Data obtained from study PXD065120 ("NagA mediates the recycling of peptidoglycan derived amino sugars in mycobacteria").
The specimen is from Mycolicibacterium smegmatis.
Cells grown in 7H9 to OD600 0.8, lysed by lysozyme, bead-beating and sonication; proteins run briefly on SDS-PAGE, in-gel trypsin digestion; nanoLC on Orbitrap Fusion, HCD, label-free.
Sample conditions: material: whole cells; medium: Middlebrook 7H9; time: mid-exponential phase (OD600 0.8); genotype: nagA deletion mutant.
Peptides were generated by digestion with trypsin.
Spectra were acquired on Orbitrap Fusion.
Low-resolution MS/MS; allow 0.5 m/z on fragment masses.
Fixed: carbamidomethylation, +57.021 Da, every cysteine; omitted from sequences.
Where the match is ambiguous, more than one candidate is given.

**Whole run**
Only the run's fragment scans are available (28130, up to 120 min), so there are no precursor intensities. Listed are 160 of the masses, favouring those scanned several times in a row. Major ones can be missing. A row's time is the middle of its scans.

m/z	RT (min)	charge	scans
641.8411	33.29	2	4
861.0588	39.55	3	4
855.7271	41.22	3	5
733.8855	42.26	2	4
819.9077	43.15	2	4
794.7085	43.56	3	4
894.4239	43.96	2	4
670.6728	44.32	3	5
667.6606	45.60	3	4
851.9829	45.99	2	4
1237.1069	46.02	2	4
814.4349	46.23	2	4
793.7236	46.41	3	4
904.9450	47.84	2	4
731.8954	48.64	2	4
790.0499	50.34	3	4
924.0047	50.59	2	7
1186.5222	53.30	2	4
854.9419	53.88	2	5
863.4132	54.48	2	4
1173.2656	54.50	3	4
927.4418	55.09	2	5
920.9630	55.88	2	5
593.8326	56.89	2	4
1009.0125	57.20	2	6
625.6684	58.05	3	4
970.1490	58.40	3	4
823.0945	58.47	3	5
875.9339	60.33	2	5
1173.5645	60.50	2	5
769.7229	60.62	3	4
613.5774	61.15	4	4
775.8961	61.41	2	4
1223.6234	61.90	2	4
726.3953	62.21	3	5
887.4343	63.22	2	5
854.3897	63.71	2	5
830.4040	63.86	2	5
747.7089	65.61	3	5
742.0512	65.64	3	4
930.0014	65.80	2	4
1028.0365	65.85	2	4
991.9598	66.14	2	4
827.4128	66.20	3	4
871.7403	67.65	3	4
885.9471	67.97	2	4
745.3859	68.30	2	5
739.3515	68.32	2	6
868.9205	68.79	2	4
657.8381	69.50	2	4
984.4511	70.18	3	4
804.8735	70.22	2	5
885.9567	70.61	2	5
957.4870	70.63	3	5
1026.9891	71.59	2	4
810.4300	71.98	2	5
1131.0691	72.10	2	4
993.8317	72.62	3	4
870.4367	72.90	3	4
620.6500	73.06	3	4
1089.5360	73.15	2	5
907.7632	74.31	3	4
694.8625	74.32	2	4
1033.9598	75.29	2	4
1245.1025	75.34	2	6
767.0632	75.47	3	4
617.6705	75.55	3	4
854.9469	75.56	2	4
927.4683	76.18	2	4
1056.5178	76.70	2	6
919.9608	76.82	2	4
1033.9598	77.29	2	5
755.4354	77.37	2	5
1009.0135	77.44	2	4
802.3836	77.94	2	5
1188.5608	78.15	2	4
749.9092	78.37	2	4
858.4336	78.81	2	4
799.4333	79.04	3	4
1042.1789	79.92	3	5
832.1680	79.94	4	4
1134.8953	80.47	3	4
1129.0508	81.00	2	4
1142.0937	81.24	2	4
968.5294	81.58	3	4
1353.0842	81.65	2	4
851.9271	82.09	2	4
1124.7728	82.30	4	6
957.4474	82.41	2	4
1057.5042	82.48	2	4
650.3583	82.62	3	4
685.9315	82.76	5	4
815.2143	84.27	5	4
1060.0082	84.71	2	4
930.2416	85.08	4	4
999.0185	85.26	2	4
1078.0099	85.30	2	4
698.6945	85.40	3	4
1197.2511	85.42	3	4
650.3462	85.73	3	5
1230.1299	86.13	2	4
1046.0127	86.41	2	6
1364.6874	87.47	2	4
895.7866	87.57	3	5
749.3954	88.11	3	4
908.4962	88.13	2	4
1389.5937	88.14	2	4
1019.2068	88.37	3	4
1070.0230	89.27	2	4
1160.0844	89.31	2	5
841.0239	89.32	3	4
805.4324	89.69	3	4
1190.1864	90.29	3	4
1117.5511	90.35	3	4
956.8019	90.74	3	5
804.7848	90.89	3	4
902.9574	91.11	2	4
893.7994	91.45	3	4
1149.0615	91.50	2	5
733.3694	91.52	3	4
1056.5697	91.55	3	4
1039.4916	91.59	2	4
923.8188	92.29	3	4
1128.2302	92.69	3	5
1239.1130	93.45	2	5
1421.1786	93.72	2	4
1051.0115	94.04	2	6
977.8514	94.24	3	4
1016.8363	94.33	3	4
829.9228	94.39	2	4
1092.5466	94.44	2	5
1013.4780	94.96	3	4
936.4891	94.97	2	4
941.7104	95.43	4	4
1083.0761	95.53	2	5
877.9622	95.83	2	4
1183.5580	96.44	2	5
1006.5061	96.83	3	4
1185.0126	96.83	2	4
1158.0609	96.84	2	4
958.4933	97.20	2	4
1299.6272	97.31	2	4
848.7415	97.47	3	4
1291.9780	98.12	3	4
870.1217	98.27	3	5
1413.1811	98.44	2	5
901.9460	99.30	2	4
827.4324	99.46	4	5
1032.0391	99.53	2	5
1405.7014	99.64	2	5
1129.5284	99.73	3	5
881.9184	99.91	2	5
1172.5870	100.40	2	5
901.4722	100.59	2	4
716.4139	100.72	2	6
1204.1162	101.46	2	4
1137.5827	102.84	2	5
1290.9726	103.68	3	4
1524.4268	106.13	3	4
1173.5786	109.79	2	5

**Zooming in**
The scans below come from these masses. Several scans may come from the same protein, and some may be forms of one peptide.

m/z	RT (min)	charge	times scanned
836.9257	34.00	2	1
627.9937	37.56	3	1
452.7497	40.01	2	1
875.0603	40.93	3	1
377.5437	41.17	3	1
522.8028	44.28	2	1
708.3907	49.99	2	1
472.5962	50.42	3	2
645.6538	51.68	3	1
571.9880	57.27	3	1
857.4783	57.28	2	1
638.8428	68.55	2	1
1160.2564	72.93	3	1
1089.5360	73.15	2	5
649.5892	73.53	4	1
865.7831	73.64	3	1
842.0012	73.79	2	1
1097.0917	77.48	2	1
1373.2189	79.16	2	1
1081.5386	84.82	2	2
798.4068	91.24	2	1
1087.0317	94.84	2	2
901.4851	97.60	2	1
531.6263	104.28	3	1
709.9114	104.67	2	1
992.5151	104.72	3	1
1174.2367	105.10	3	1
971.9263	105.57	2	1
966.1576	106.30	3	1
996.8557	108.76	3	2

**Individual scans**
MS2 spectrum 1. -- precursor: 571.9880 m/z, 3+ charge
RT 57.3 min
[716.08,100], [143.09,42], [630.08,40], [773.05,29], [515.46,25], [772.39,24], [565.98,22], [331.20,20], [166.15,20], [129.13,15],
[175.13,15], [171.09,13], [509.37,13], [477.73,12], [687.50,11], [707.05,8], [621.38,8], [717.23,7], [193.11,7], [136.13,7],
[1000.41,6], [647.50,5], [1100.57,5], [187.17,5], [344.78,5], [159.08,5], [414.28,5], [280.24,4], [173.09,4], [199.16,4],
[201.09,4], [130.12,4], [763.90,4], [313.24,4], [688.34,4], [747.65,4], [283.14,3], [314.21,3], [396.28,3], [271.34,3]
Identified fragments: y1 = 175.13, y2 = 331.20, y2(2+) = 166.15, y4(2+) = 280.24, y5(2+) = 344.78, y8(2+) = 509.37, y10(2+) = 630.08, y11(2+) = 687.50, y12(2+) = 716.08, y12(3+) = 477.73, y13(2+) = 772.39, y13(3+) = 515.46, b2 = 171.09, y12-H2O(2+) = 707.05, a2 = 143.09
What it could be:
1. GLIGDKLSLEELDRR (99%)
Source protein: Fumarate hydratase class II (fumC, A0R2U8)

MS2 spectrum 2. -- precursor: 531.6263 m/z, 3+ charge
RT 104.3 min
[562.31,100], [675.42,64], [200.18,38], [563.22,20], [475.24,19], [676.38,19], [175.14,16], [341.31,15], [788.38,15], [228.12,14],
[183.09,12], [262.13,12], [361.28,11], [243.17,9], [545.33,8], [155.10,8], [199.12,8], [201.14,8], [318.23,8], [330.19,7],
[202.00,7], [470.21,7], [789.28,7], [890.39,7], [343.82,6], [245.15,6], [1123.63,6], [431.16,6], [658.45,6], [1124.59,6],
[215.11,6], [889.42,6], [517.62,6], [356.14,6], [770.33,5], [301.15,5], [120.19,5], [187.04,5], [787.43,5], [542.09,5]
Identified fragments: y1 = 175.14, y2 = 262.13, y3 = 361.28, y4 = 475.24, y5 = 562.31, y6 = 675.42, y7 = 788.38, y8 = 889.42, y10 = 1123.63, b2 = 228.12, b3 = 341.31, b4 = 470.21, y2-NH3 = 245.15, y5-NH3 = 545.33, y6-NH3 = 658.45, b7-H2O = 787.43, a2 = 200.18, imm(F) = 120.19, y5 isotope = 563.22, y7 isotope = 789.28
What it could be:
1. NLLESFTLLSNVSR (99%)
Source protein: Fumarate hydratase class II (fumC, A0R2U8)

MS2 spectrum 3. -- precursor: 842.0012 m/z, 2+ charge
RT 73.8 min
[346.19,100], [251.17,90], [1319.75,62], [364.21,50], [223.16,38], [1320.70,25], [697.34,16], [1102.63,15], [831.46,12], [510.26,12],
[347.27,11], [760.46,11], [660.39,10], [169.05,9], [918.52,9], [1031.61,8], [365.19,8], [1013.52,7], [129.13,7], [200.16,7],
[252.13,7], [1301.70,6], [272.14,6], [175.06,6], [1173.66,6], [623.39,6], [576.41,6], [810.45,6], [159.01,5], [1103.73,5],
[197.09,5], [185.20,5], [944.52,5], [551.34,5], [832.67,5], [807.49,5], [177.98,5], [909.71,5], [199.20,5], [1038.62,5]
Identified fragments: y7 = 697.34, y8 = 810.45, y9 = 909.71, y10 = 1038.62, y11(2+) = 576.41, y13 = 1319.75, y13(2+) = 660.39, b2 = 251.17, b3 = 364.21, y1-H2O = 129.13, y2-H2O = 200.16, y3-NH3 = 272.14, y13-H2O = 1301.70, b3-H2O = 346.19, a2 = 223.16, b3 isotope = 365.19, y13 isotope = 1320.70
What it could be:
1. HLIPALEVLHASLAAK (90%)
Source protein: Fumarate hydratase class II (fumC, A0R2U8)

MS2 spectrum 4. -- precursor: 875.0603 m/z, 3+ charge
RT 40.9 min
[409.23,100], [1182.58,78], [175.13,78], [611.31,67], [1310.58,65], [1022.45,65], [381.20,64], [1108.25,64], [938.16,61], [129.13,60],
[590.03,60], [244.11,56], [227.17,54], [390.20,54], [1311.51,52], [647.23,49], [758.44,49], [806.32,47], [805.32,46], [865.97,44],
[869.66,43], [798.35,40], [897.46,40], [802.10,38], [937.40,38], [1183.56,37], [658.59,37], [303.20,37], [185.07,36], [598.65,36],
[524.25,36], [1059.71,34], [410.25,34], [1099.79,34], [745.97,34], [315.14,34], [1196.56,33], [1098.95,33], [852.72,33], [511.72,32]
Identified fragments: y1 = 175.13, y4 = 524.25, y5 = 611.31, y7 = 805.32, y9 = 1022.45, y9(2+) = 511.72, y10 = 1182.58, y11 = 1310.58, y14(2+) = 806.32, y18(2+) = 1059.71, y19(2+) = 1108.25, b4 = 409.23, b7 = 798.35, b8 = 897.46, a3 = 244.11, b4 isotope = 410.25, y10 isotope = 1183.56, y11 isotope = 1311.51
What it could be:
1. TGIHPEYVDTTVQCGCGHSFTTR (99%)
Source protein: Large ribosomal subunit protein bL31 (rpmE, A0R215)

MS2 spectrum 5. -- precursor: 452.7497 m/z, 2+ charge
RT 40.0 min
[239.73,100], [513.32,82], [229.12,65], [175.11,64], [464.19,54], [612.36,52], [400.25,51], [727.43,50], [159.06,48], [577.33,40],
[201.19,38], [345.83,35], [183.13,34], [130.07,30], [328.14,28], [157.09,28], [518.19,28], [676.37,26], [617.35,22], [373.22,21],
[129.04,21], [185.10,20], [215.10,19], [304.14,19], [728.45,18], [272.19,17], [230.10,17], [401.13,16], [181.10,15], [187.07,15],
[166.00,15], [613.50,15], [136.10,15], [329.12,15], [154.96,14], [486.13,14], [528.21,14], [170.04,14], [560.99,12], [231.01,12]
Identified fragments: y1 = 175.11, y4 = 464.19, y5 = 577.33, y6 = 676.37, b2 = 229.12, b3 = 328.14, y1-H2O = 157.09, a2 = 201.19
What it could be:
1. LDVLAM[Oxidation]AR (99%)
Source protein: Fumarate hydratase class II (fumC, A0R2U8)

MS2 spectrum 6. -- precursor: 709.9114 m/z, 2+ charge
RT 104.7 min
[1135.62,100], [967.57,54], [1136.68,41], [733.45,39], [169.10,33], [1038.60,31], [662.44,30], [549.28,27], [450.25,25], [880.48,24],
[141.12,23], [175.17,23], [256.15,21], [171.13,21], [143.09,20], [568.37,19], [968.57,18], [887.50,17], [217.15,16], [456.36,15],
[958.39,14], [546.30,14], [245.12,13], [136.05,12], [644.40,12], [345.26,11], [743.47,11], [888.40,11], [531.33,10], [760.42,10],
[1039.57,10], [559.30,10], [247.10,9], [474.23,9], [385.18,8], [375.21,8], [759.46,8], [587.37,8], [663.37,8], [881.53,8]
Identified fragments: y1 = 175.17, y4 = 450.25, y5 = 549.28, y6 = 662.44, y7 = 733.45, y8 = 880.48, y9 = 967.57, y10 = 1038.60, y11 = 1135.62, y11(2+) = 568.37, b2 = 171.13, b12(2+) = 587.37, y3-H2O = 375.21, y5-H2O = 531.33, y6-H2O = 644.40, y11-H2O(2+) = 559.30, a2 = 143.09, a3 = 256.15, y6 isotope = 663.37, y8 isotope = 881.53, y9 isotope = 968.57, y10 isotope = 1039.57, y11 isotope = 1136.68
What it could be:
1. GLLPASFALVGFAR (99%)
Source protein: Glucose-6-phosphate 1-dehydrogenase (zwf, I7G198)

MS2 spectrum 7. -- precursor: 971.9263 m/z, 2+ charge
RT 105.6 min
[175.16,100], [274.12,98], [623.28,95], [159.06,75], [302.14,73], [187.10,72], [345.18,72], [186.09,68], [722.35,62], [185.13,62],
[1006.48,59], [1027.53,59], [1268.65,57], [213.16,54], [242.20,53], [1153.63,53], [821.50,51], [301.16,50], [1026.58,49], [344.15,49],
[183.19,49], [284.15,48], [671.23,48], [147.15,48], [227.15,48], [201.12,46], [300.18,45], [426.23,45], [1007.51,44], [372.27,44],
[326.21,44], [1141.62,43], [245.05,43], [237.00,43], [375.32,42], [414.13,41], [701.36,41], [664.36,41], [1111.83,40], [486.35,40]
Identified fragments: y1 = 175.16, y3 = 345.18, y5 = 623.28, y6 = 722.35, y9 = 1006.48, y10 = 1153.63, y11 = 1268.65, b2 = 302.14, b2-H2O = 284.15, a2 or y2 = 274.12, y7 or y14(2+) = 821.50, imm(W) = 159.06, y9 isotope = 1007.51
What it could be:
1. DWEDEDFGQVVYDAVR (99%)
Source protein: Glucose-6-phosphate 1-dehydrogenase (zwf, I7G198)

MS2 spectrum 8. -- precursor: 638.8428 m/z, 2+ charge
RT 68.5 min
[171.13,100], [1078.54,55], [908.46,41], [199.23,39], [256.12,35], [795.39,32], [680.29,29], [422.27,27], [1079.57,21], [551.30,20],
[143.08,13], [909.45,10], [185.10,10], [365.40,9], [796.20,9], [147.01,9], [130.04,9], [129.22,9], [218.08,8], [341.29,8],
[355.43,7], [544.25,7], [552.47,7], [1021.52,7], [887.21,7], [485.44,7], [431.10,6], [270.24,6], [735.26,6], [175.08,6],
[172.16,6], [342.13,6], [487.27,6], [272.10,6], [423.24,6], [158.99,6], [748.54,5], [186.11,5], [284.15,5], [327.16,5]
Identified fragments: y1 = 147.01, y2 = 218.08, y3 = 365.40, y4 = 422.27, y5 = 551.30, y6 = 680.29, y7 = 795.39, y8 = 908.46, y9 = 1021.52, y10 = 1078.54, b2 = 199.23, b3 = 256.12, y1-H2O = 129.22, y1-NH3 = 130.04, a2 = 171.13, a4 = 341.29, y4 isotope = 423.24, y5 isotope = 552.47, y7 isotope = 796.20, y8 isotope = 909.45, y10 isotope = 1079.57
What it could be:
1. VVGLLDEEGFAK (99%)
Source protein: Glucose-6-phosphate 1-dehydrogenase (zwf, I7G198)

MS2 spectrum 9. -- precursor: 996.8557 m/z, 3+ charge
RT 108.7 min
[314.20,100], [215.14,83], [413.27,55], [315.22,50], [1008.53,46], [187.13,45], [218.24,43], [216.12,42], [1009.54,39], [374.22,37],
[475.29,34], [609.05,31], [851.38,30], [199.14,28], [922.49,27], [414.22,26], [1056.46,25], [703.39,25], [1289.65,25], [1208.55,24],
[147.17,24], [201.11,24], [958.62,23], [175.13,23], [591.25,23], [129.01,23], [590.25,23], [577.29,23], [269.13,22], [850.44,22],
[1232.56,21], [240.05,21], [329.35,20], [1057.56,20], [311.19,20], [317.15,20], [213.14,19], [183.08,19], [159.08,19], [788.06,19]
Identified fragments: y1 = 147.17, y2 = 218.24, y3 = 317.15, y3(2+) = 159.08, y4 = 374.22, y5 = 475.29, y6 = 590.25, y7 = 703.39, y8 = 850.44, y10 = 1008.53, y12 = 1208.55, y24(2+) = 1232.56, y28(3+) = 958.62, b2 = 215.14, b3 = 314.20, b4 = 413.27, y2-NH3 = 201.11, a2 = 187.13, a10 = 1056.46
What it could be:
1. DVVVLEADQDRIDAGLASISAFLDTGVAK (99%)
Source protein: 3-hydroxybutyryl-CoA dehydrogenase (MSMEG_4115, A0QZQ9)

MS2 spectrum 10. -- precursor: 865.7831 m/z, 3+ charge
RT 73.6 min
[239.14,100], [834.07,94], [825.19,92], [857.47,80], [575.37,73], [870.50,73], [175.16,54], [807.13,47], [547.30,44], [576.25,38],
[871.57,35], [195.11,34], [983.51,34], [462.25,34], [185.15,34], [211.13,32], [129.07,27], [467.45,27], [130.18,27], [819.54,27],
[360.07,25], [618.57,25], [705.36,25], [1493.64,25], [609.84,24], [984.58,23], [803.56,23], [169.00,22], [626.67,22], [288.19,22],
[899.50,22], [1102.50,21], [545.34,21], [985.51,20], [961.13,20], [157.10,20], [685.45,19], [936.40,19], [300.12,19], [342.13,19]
Identified fragments: y1 = 175.16, y2 = 288.19, y6 = 685.45, y8 = 870.50, y9 = 983.51, b4 = 462.25, b5 = 575.37, b7 = 819.54, b14(2+) = 807.13, y1-H2O = 157.10, b2-NH3 = 211.13, b11-H2O(2+) = 618.57, a1 = 129.07, y8 isotope = 871.57, y9 isotope = 984.58
What it could be:
1. RAPHLPFDATM[Oxidation]TEELGQNALVIR (90%)
Source protein: Glucose-6-phosphate 1-dehydrogenase (zwf, I7G198)

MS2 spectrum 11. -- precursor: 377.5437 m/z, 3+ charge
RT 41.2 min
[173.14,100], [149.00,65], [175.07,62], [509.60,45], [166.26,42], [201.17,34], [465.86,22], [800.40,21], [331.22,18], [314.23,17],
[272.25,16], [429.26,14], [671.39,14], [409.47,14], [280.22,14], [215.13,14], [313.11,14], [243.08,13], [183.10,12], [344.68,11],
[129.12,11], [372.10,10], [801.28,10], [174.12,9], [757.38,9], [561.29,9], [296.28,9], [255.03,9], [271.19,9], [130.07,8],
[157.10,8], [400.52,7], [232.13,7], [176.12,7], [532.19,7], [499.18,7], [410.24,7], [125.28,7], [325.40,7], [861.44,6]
Compared with scan 1, this peptide measures about 583.33 Da lighter. The peaks in common include scan 1's y1, y2, y2(2+), y4(2+), y5(2+) and y8(2+).
Identified fragments: y1 = 175.07, y2 = 331.22, y2(2+) = 166.26, y4(2+) = 280.22, y5(2+) = 344.68, y6(2+) = 409.47, y7(2+) = 465.86, y8(2+) = 509.60, b2 = 201.17, b3 = 314.23, b7 = 800.40, y1-H2O = 157.10, y3-NH3 = 429.26, y4-H2O(2+) = 271.19, y5-NH3 = 671.39, b2-H2O = 183.10, b3-H2O = 296.28, a2 = 173.14, b7 isotope = 801.28
What it could be:
1. LSLEELDRR (99%)
Source protein: Fumarate hydratase class II (fumC, A0R2U8)

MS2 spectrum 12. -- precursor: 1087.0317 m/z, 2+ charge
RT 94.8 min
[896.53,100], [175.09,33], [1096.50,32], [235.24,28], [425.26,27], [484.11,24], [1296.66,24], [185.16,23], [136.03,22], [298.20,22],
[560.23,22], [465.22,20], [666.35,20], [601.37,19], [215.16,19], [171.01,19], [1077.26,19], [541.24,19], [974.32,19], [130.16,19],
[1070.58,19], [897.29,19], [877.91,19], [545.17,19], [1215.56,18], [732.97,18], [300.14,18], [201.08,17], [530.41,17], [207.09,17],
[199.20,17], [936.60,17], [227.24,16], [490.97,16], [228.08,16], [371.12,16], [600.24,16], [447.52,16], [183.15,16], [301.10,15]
Identified fragments: y1 = 175.09, y7 = 896.53, y9 = 1096.50, y11 = 1296.66, b2 = 235.24, b4 = 465.22, b5-H2O = 560.23, a2 = 207.09, imm(Y) = 136.03
What it could be:
1. AYTEIANNSITVPSFFENR (90%)
Source protein: Sodium/proline symporter (putP, A0R311)

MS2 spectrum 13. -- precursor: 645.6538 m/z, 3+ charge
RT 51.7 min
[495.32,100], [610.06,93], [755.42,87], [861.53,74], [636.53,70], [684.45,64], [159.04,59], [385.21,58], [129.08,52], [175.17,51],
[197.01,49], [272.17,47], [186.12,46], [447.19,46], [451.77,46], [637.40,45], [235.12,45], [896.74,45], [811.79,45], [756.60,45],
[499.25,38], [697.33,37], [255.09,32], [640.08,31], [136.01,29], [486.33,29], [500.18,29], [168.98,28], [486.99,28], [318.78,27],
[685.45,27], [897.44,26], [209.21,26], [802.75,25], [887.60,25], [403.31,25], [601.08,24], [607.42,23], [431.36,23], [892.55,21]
Identified fragments: y1 = 175.17, y3 = 385.21, y4 = 499.25, y5 = 636.53, y5(2+) = 318.78, y11(2+) = 697.33, y13(2+) = 811.79, y15(2+) = 896.74, y15-H2O(2+) = 887.60, imm(W) = 159.04
What it could be:
1. [Acetyl]-TAVNDRPDTTWHNPLR (90%)
Source protein: Glucose-6-phosphate 1-dehydrogenase (zwf, I7G198)

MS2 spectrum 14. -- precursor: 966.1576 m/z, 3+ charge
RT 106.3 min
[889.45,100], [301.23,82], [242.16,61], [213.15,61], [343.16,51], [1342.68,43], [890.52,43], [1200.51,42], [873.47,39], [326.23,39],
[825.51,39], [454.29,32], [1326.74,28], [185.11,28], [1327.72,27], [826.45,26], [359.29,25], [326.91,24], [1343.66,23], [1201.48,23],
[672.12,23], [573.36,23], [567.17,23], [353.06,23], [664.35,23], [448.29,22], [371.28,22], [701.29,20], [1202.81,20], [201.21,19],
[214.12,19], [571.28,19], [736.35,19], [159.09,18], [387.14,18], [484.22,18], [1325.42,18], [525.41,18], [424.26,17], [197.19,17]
Identified fragments: y3 = 301.23, y4 = 448.29, y9 = 889.45, y13 = 1342.68, y13(2+) = 672.12, b12 = 1200.51, a7 = 701.29, imm(W) = 159.09, y9 isotope = 890.52, b12 isotope = 1201.48, y13 isotope = 1343.66
What it could be:
1. WMGSGPLTGLAEIQLPDLQPGSSIM[Oxidation]PGK (60%)
Source protein: Fumarate hydratase class II (fumC, A0R2U8), if the peptide is right

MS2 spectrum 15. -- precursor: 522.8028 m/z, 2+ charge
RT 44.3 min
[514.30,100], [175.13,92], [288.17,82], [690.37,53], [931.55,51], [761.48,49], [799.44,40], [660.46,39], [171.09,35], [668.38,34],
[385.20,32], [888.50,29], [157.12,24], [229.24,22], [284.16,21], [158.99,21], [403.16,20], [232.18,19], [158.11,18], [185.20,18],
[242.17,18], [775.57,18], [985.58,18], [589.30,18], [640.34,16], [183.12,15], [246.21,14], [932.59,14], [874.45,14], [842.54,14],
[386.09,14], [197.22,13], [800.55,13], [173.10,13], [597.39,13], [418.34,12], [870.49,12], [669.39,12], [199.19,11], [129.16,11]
Identified fragments: y1 = 175.13, y2 = 246.21, y6 = 660.46, y8 = 888.50, b3 = 385.20, b5 = 597.39, b6 = 668.38, b7 = 799.44, b8 = 870.49, y1-H2O = 157.12, a1 = 129.16, a2 = 242.17, a8 = 842.54, b6 isotope = 669.39, b7 isotope = 800.55
What it could be:
1. RLDVLAMAR (99%)
Source protein: Fumarate hydratase class II (fumC, A0R2U8)

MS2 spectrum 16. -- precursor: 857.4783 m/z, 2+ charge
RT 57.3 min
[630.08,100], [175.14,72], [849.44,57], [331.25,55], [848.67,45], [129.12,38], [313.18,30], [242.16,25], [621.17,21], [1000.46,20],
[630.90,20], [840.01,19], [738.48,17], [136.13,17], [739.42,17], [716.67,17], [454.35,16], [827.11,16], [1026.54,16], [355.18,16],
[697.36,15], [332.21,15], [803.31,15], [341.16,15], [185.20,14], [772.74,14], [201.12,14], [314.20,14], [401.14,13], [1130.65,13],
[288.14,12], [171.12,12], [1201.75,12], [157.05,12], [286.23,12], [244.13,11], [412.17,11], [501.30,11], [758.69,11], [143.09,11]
The same neutral mass as scan 1, in a different charge state and at about the same time. Shared peaks include that scan's b2, y1, y2 and y10(2+).
Identified fragments: y1 = 175.14, y2 = 331.25, y9 = 1130.65, y10(2+) = 630.08, b2 = 171.12, b4 = 341.16, b7 = 697.36, b10 = 1026.54, y1-H2O = 157.05, y8-NH3 = 1000.46, a2 = 143.09, y2-H2O or a4 = 313.18, p-H2O(2+) = 848.67, p-NH3(2+) = 849.44
What it could be:
1. GLIGDKLSLEELDRR (99%)
Source protein: Fumarate hydratase class II (fumC, A0R2U8)

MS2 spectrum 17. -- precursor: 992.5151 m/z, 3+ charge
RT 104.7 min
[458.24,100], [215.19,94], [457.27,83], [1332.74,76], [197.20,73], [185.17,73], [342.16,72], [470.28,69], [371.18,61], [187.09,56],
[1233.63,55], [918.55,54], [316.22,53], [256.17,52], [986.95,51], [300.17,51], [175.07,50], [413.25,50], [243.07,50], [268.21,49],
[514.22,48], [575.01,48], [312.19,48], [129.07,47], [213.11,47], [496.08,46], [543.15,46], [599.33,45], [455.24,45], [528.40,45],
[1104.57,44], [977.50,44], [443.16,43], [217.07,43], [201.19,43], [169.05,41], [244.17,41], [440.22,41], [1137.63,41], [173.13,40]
Identified fragments: y8 = 918.55, y10 = 1104.57, y11 = 1233.63, y12 = 1332.74, y21(2+) = 1137.63, b2 = 215.19, b2-H2O = 197.20, b3-H2O = 268.21, b5-H2O = 470.28, p-H2O(3+) = 986.95
What it could be:
1. ITATTDVTDLADVDLVVESVTENAEVKK (60%)
Source protein: 3-hydroxybutyryl-CoA dehydrogenase (MSMEG_4115, A0QZQ9), if the peptide is right

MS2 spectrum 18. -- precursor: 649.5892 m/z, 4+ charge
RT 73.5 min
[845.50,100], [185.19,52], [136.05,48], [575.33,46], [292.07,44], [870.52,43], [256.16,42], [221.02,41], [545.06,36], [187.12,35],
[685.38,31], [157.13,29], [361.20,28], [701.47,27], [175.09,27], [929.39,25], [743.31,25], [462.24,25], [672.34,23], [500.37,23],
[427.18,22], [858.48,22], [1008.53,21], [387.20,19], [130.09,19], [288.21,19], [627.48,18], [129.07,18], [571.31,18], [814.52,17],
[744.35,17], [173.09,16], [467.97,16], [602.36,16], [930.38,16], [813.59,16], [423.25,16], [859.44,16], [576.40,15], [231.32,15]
Same neutral mass as scan 10, at another charge and at about the same time. Shared peaks include that scan's b4, b5, y1, y2, y6 and y8.
Identified fragments: y1 = 175.09, y2 = 288.21, y3 = 387.20, y4 = 500.37, y5 = 571.31, y6 = 685.38, y7 = 813.59, y8 = 870.52, b4 = 462.24, b5 = 575.33, b6 = 672.34, b8(2+) = 467.97, b11(2+) = 627.48, y1-H2O = 157.13, a1 = 129.07, b5 isotope = 576.40
What it could be:
1. RAPHLPFDATM[Oxidation]TEELGQNALVIR (99%)
Source protein: Glucose-6-phosphate 1-dehydrogenase (zwf, I7G198)

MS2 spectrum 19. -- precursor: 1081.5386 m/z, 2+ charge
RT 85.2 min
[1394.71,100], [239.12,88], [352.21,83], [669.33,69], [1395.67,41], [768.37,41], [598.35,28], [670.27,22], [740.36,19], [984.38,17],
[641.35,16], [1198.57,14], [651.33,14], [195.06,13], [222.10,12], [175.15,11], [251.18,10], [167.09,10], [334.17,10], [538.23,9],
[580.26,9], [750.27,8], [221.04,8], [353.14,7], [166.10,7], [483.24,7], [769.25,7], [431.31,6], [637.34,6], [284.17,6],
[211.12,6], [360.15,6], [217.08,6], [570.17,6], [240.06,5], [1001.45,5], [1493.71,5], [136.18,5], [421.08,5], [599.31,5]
Identified fragments: y1 = 175.15, y9 = 984.38, y11 = 1198.57, y13 = 1394.71, y14 = 1493.71, b2 = 239.12, b3 = 352.21, b4 = 483.24, b5 = 598.35, b6 = 669.33, b7 = 768.37, b2-H2O = 221.04, b2-NH3 = 222.10, b3-H2O = 334.17, b5-H2O = 580.26, b6-H2O = 651.33, b7-H2O = 750.27, a2 = 211.12, a5 = 570.17, a6 = 641.35, a7 = 740.36, imm(Y) = 136.18, b3 isotope = 353.14, b5 isotope = 599.31, b7 isotope = 769.25, y13 isotope = 1395.67
What it could be:
1. THLMDAVPVTLGQEFGGYAR (99%)
Source protein: Fumarate hydratase class II (fumC, A0R2U8)

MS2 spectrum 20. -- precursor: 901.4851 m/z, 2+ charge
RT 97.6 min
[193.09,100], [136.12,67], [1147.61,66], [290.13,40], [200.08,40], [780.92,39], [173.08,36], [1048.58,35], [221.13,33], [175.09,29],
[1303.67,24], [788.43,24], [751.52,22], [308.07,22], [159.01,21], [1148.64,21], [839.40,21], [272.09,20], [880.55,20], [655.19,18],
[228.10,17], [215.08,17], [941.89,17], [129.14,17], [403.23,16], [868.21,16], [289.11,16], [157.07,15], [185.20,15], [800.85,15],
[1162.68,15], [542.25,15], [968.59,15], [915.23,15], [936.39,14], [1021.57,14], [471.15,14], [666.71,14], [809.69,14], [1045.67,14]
Identified fragments: y1 = 175.09, y8 = 788.43, y10 = 1048.58, y11 = 1147.61, y13 = 1303.67, y15(2+) = 780.92, y16(2+) = 809.69, b2 = 185.20, b7 = 655.19, y2-H2O = 228.10, a5 = 471.15, a2 or y1-H2O = 157.07, y11 isotope = 1148.64
What it could be:
1. IAGPCGVVIFGVTGDLAR (90%)
Source protein: Glucose-6-phosphate 1-dehydrogenase (zwf, I7G198)

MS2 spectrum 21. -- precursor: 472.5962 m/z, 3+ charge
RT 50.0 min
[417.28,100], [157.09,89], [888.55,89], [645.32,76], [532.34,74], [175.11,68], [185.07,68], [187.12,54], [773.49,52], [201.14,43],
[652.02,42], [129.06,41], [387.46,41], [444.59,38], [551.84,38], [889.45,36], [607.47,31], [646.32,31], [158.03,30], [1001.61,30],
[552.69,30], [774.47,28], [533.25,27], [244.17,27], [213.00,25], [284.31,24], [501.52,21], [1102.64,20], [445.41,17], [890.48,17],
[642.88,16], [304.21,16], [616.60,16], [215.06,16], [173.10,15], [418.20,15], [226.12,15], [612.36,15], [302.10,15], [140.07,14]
Identified fragments: y1 = 175.11, y2 = 304.21, y3 = 417.28, y4 = 532.34, y5 = 645.32, y6 = 773.49, y6(2+) = 387.46, y7 = 888.55, y7(2+) = 444.59, y8 = 1001.61, y8(2+) = 501.52, y9 = 1102.64, y9(2+) = 551.84, y10(2+) = 616.60, y11(2+) = 652.02, b2 = 185.07, y11-H2O(2+) = 642.88, b11-H2O(2+) = 612.36, y1-H2O or a2 = 157.09, y3 isotope = 418.20, y4 isotope = 533.25, y5 isotope = 646.32, y6 isotope = 774.47, y7 isotope = 889.45
What it could be:
1. LAETLDKLDIER (99%)
Source protein: Glucose-6-phosphate 1-dehydrogenase (zwf, I7G198)

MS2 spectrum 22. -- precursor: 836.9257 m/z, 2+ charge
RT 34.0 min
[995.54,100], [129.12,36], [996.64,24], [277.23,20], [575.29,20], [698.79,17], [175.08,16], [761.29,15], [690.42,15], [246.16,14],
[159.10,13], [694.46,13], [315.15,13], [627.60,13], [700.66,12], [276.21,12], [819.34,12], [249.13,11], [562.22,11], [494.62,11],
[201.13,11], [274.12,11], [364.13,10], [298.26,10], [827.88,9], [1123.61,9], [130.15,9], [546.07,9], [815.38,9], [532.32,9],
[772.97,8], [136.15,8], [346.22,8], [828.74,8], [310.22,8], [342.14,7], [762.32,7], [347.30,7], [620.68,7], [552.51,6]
Identified fragments: y1 = 175.08, y2 = 276.21, y5 = 575.29, y6 = 690.42, y7 = 761.29, y9 = 995.54, y10 = 1123.61, y10(2+) = 562.22, y12(2+) = 698.79, b2 = 277.23, b3 = 364.13, b3-H2O = 346.22, b4-H2O = 532.32, a2 = 249.13, p-H2O(2+) = 827.88, imm(W) = 159.10, y7 isotope = 762.32, y9 isotope = 996.64
What it could be:
1. YLSWKPHADVAETR (99%)
Source protein: Acetyltransferase (MSMEG_4972, A0R235)

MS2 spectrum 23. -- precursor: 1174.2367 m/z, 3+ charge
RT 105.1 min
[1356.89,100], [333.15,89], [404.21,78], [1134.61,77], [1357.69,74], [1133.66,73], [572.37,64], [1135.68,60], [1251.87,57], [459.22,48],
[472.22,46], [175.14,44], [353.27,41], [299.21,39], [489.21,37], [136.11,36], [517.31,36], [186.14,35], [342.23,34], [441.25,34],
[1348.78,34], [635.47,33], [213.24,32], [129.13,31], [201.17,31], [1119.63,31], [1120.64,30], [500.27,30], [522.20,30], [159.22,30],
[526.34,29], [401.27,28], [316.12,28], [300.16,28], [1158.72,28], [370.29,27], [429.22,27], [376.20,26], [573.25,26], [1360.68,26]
Identified fragments: y1 = 175.14, y5 = 459.22, y6 = 572.37, y11 = 1119.63, y13 = 1360.68, y21(2+) = 1158.72, y22(2+) = 1251.87, y24(2+) = 1356.89, b3 = 333.15, b4 = 404.21, b5 = 517.31, y5-H2O = 441.25, b3-NH3 = 316.12, b5-NH3 = 500.27, a4 = 376.20, imm(Y) = 136.11, imm(W) = 159.22, y6 isotope = 573.25
What it could be:
1. FANALYEPIWNNNYVDHVQITMAEDIGLGGR (90%)
Source protein: Glucose-6-phosphate 1-dehydrogenase (zwf, I7G198)

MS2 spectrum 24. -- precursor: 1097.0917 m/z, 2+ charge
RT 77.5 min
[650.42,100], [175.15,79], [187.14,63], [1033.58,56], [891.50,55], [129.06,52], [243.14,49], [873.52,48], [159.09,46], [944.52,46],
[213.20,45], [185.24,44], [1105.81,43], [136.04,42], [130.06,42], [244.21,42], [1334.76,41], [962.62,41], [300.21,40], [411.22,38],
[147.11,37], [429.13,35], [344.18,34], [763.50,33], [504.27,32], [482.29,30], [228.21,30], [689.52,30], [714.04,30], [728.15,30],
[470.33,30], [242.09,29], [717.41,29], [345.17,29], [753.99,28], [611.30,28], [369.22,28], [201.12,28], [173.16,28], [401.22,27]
Identified fragments: y1 = 147.11, y4 = 482.29, y6 = 650.42, y7 = 763.50, y9 = 891.50, y10 = 962.62, y11 = 1033.58, y14 = 1334.76, b2 = 187.14, b3 = 300.21, b4 = 429.13, y1-H2O = 129.06, y2-H2O = 228.21, y9-H2O = 873.52, y10-H2O = 944.52, b4-H2O = 411.22, a2 = 159.09, a4 = 401.22
What it could be:
1. SVLEETSLSDVAAGALPAHVVK (99%)
Source protein: Rrf2 family protein (Putative transcriptional regulator) (MSMEG_4974, A0R237)

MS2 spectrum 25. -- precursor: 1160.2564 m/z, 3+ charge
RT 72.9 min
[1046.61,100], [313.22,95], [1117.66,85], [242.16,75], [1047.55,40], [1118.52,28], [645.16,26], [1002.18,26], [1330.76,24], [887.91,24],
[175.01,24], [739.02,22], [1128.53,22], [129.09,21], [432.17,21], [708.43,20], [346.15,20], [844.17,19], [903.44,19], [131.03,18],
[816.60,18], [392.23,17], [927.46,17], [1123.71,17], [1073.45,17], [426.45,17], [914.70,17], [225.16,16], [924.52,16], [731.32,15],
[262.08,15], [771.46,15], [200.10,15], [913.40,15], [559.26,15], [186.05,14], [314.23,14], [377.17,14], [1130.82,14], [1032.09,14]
Identified fragments: y4 = 432.17, y10 = 1046.61, y11 = 1117.66, y11(2+) = 559.26, y13 = 1330.76, b2 = 242.16, b3 = 313.22, b7 = 771.46, b9 = 913.40, y1-H2O = 129.09, y20-H2O(2+) = 1002.18, b2-NH3 = 225.16, b20-H2O(2+) = 927.46, y22-H2O(2+) or b23-NH3(2+) = 1123.71, y10 isotope = 1047.55, y11 isotope = 1118.52
What it could be:
1. IQAIDETAAASSGDKDVAGANYNVAPTTTITSVVK (90%)
Source protein: Abasic site processing protein (MSMEG_1891, A0QTL9)

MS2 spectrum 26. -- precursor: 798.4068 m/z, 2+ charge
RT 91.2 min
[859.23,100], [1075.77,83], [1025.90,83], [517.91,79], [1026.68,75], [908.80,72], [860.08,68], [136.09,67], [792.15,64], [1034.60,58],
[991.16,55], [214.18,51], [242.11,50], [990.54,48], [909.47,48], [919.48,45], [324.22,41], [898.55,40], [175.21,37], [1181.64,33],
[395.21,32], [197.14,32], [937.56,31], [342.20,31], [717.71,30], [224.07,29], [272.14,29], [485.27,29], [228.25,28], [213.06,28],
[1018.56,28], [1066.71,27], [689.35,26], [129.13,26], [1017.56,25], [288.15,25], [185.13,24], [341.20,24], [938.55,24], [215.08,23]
Identified fragments: y1 = 175.21, y2 = 288.15, y8 = 898.55, y9(2+) = 485.27, y11 = 1181.64, y10-H2O = 1066.71, a2 = 272.14
What it could be:
1. WLDPDAPVDEGLLR (90%)
Source protein: Abasic site processing protein (MSMEG_1891, A0QTL9)

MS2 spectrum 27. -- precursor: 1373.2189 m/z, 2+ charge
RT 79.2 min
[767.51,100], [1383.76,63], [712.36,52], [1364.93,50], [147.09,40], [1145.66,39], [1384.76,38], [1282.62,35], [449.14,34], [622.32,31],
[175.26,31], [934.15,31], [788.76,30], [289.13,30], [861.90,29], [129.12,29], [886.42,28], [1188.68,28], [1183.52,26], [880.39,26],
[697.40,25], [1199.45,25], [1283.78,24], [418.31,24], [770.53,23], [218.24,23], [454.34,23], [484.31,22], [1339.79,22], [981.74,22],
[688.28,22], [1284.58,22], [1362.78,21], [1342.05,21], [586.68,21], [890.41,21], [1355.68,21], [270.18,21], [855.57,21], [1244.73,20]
Identified fragments: y1 = 147.09, y2 = 218.24, y3 = 289.13, y4 = 418.31, y7 = 767.51, y8 = 880.39, y13 = 1362.78, b2 = 270.18, b6 = 712.36, b8 = 886.42, b11 = 1183.52, b12 = 1282.62, b13 = 1383.76, y1-H2O = 129.12, a4 = 484.31, a13 = 1355.68, b12 isotope = 1283.78, b13 isotope = 1384.76
What it could be:
1. LRELAESSPSIVTPLNSAIGYEEAAK (90%)
Source protein: Fumarate hydratase class II (fumC, A0R2U8)

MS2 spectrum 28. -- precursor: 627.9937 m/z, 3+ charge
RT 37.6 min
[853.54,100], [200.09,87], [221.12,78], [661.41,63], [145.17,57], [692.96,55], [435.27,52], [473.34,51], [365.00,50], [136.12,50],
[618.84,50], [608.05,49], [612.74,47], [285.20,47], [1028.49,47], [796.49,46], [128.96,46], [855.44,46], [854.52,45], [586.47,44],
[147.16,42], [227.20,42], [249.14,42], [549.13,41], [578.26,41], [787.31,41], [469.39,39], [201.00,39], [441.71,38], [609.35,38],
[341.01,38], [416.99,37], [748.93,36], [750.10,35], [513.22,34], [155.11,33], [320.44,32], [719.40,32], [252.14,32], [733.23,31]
Identified fragments: y4 = 473.34, y5 = 586.47, y7 = 796.49, y8 = 853.54, y11(2+) = 612.74, y12(2+) = 661.41, y16(2+) = 855.44, b4 = 416.99, b8 = 787.31, a2 = 145.17
What it could be:
1. ATEDGSPENKGPLLINAR (99%)
Source protein: Abasic site processing protein (MSMEG_1891, A0QTL9)

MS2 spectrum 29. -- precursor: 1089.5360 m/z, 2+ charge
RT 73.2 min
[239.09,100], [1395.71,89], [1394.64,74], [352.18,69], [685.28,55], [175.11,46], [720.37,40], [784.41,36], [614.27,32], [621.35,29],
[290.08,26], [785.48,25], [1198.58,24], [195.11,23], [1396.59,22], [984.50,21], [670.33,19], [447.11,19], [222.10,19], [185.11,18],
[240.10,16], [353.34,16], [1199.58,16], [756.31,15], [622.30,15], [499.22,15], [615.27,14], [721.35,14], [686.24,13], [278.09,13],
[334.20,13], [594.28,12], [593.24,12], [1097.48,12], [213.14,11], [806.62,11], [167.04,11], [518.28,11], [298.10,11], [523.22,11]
Against scan 19, the neutral mass is about 15.99 Da heavier. Recurring here: that scan's b2, b3, y1, y9, y11 and y13. Shifted by that mass: scan 19's b4 to 499.22, b5 to 614.27, b6 to 685.28, b7 to 784.41.
Identified fragments: y1 = 175.11, y5 = 523.22, y6 = 670.33, y9 = 984.50, y10 = 1097.48, y11 = 1198.58, y13 = 1394.64, b2 = 239.09, b3 = 352.18, b4 = 499.22, b5 = 614.27, b6 = 685.28, b7 = 784.41, b2-NH3 = 222.10, b3-H2O = 334.20, a7 = 756.31, b3 isotope = 353.34, b5 isotope = 615.27, b6 isotope = 686.24, y11 isotope = 1199.58
What it could be:
1. THLM[Oxidation]DAVPVTLGQEFGGYAR (99%)
Source protein: Fumarate hydratase class II (fumC, A0R2U8)

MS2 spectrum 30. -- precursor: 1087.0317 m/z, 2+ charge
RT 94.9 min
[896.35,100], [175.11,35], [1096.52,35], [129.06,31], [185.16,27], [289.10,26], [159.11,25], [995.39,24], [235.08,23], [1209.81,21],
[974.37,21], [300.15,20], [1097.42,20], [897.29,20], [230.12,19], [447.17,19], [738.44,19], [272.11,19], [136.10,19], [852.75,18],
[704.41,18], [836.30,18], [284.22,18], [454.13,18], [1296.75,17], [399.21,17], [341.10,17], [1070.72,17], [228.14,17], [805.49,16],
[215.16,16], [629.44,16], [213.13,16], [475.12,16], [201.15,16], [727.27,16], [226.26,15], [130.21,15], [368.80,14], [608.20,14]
Same precursor as scan 12 and at about the same time. Recurring here: scan 12's b2, y1, y7, y9 and y11.
Identified fragments: y1 = 175.11, y2 = 289.10, y7 = 896.35, y8 = 995.39, y9 = 1096.52, y11 = 1296.75, b2 = 235.08, y2-NH3 = 272.11, b4-H2O = 447.17, imm(Y) = 136.10, y7 isotope = 897.29, y9 isotope = 1097.42
What it could be:
1. AYTEIANNSITVPSFFENR (90%)
Source protein: Sodium/proline symporter (putP, A0R311)

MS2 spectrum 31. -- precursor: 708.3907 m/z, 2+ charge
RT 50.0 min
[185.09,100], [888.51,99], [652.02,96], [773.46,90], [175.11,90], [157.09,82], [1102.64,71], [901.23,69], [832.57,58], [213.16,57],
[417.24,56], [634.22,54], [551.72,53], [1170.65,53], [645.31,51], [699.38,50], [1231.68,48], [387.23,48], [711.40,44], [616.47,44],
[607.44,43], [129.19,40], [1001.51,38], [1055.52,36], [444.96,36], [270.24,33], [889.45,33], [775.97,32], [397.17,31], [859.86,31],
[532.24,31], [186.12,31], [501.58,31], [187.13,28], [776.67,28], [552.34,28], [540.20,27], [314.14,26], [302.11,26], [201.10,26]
The same neutral mass as scan 21, in a different charge state and at about the same time. Shared peaks include scan 21's y7, y7(2+), y8, y8(2+), y9, y9(2+), y10(2+) and y11(2+).
Identified fragments: y1 = 175.11, y3 = 417.24, y4 = 532.24, y5 = 645.31, y6 = 773.46, y7 = 888.51, y7(2+) = 444.96, y8 = 1001.51, y8(2+) = 501.58, y9 = 1102.64, y9(2+) = 551.72, y10 = 1231.68, y10(2+) = 616.47, y11(2+) = 652.02, b2 = 185.09, b3 = 314.14, b4-H2O = 397.17, a2 = 157.09, y6(2+) or a4 = 387.23, p-H2O(2+) = 699.38, y7 isotope = 889.45
What it could be:
1. LAETLDKLDIER (99%)
Source protein: Glucose-6-phosphate 1-dehydrogenase (zwf, I7G198)

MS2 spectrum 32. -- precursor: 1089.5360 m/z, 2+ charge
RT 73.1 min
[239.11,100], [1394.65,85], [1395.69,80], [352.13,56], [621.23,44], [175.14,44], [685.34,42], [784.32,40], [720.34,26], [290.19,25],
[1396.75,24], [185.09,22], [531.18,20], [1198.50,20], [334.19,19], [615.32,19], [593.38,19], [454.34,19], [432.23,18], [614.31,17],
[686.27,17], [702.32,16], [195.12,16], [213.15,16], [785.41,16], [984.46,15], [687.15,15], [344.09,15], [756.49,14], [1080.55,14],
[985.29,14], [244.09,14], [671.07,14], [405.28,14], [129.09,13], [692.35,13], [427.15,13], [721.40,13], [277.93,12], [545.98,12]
Same precursor as scan 29 and at about the same time. Shared peaks include that scan's b3, b5, b6, b7, y1, y9, y11 and y13.
Identified fragments: y1 = 175.14, y9 = 984.46, y11 = 1198.50, y13 = 1394.65, b2 = 239.11, b3 = 352.13, b5 = 614.31, b6 = 685.34, b7 = 784.32, b3-H2O = 334.19, p-H2O(2+) = 1080.55, b6 isotope = 686.27, b7 isotope = 785.41, y13 isotope = 1395.69
What it could be:
1. THLM[Oxidation]DAVPVTLGQEFGGYAR (90%)
Source protein: Fumarate hydratase class II (fumC, A0R2U8)

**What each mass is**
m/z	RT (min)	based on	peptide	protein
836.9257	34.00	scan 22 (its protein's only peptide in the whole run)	YLSWKPHADVAETR	Acetyltransferase (A0R235) (rests on one peptide)
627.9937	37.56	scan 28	ATEDGSPENKGPLLINAR	Abasic site processing protein (A0QTL9)
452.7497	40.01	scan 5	LDVLAM[Oxidation]AR	fumC
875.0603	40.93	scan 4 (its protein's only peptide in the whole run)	TGIHPEYVDTTVQCGCGHSFTTR	rpmE (rests on one peptide)
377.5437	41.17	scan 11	LSLEELDRR	fumC
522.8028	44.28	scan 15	RLDVLAMAR	fumC
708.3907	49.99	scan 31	LAETLDKLDIER	zwf
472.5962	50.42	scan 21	LAETLDKLDIER	zwf
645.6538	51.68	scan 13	[Acetyl]-TAVNDRPDTTWHNPLR	zwf
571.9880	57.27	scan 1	GLIGDKLSLEELDRR	fumC
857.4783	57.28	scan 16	GLIGDKLSLEELDRR	fumC
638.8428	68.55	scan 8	VVGLLDEEGFAK	zwf
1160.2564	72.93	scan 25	IQAIDETAAASSGDKDVAGANYNVAPTTTITSVVK	Abasic site processing protein (A0QTL9)
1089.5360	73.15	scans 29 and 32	THLM[Oxidation]DAVPVTLGQEFGGYAR	fumC
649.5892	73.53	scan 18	RAPHLPFDATM[Oxidation]TEELGQNALVIR	zwf
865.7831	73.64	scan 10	RAPHLPFDATM[Oxidation]TEELGQNALVIR	zwf
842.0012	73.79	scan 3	HLIPALEVLHASLAAK	fumC
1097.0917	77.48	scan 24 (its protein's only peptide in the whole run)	SVLEETSLSDVAAGALPAHVVK	Rrf2 family protein (Putative transcriptional regulator) (A0R237) (rests on one peptide)
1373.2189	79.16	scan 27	LRELAESSPSIVTPLNSAIGYEEAAK	fumC
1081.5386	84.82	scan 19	THLMDAVPVTLGQEFGGYAR	fumC
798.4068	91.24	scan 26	WLDPDAPVDEGLLR	Abasic site processing protein (A0QTL9)
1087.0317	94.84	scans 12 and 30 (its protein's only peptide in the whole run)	AYTEIANNSITVPSFFENR	putP (rests on one peptide)
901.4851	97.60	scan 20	IAGPCGVVIFGVTGDLAR	zwf
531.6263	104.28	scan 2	NLLESFTLLSNVSR	fumC
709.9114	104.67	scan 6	GLLPASFALVGFAR	zwf
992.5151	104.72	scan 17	ITATTDVTDLADVDLVVESVTENAEVKK (uncertain)	3-hydroxybutyryl-CoA dehydrogenase (A0QZQ9), if the peptide is right
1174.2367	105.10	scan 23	FANALYEPIWNNNYVDHVQITMAEDIGLGGR	zwf
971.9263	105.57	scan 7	DWEDEDFGQVVYDAVR	zwf
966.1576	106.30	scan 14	WMGSGPLTGLAEIQLPDLQPGSSIM[Oxidation]PGK (uncertain)	fumC, if the peptide is right
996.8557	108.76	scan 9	DVVVLEADQDRIDAGLASISAFLDTGVAK	3-hydroxybutyryl-CoA dehydrogenase (A0QZQ9)

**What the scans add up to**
- Scans 1, 2, 3, 5, 11, 15, 16, 19, 27, 29 and 32: 8 peptides of Fumarate hydratase class II (fumC, A0R2U8). These scans cover residues 156-171, 184-203, 366-379, 396-421 and 441-463 of its 468 residues. Scan 14 may belong here too.
- Scans 6, 7, 8, 10, 13, 18, 20, 21, 23 and 31: 8 peptides of Glucose-6-phosphate 1-dehydrogenase (zwf, I7G198). These scans cover residues 2-17, 27-44, 58-71, 73-88, 123-134, 223-253, 327-338 and 383-405 of its 516 residues.
- Scans 25, 26 and 28: 3 peptides of Abasic site processing protein (MSMEG_1891, A0QTL9). These scans cover residues 21-55, 82-99 and 208-221 of its 262 residues.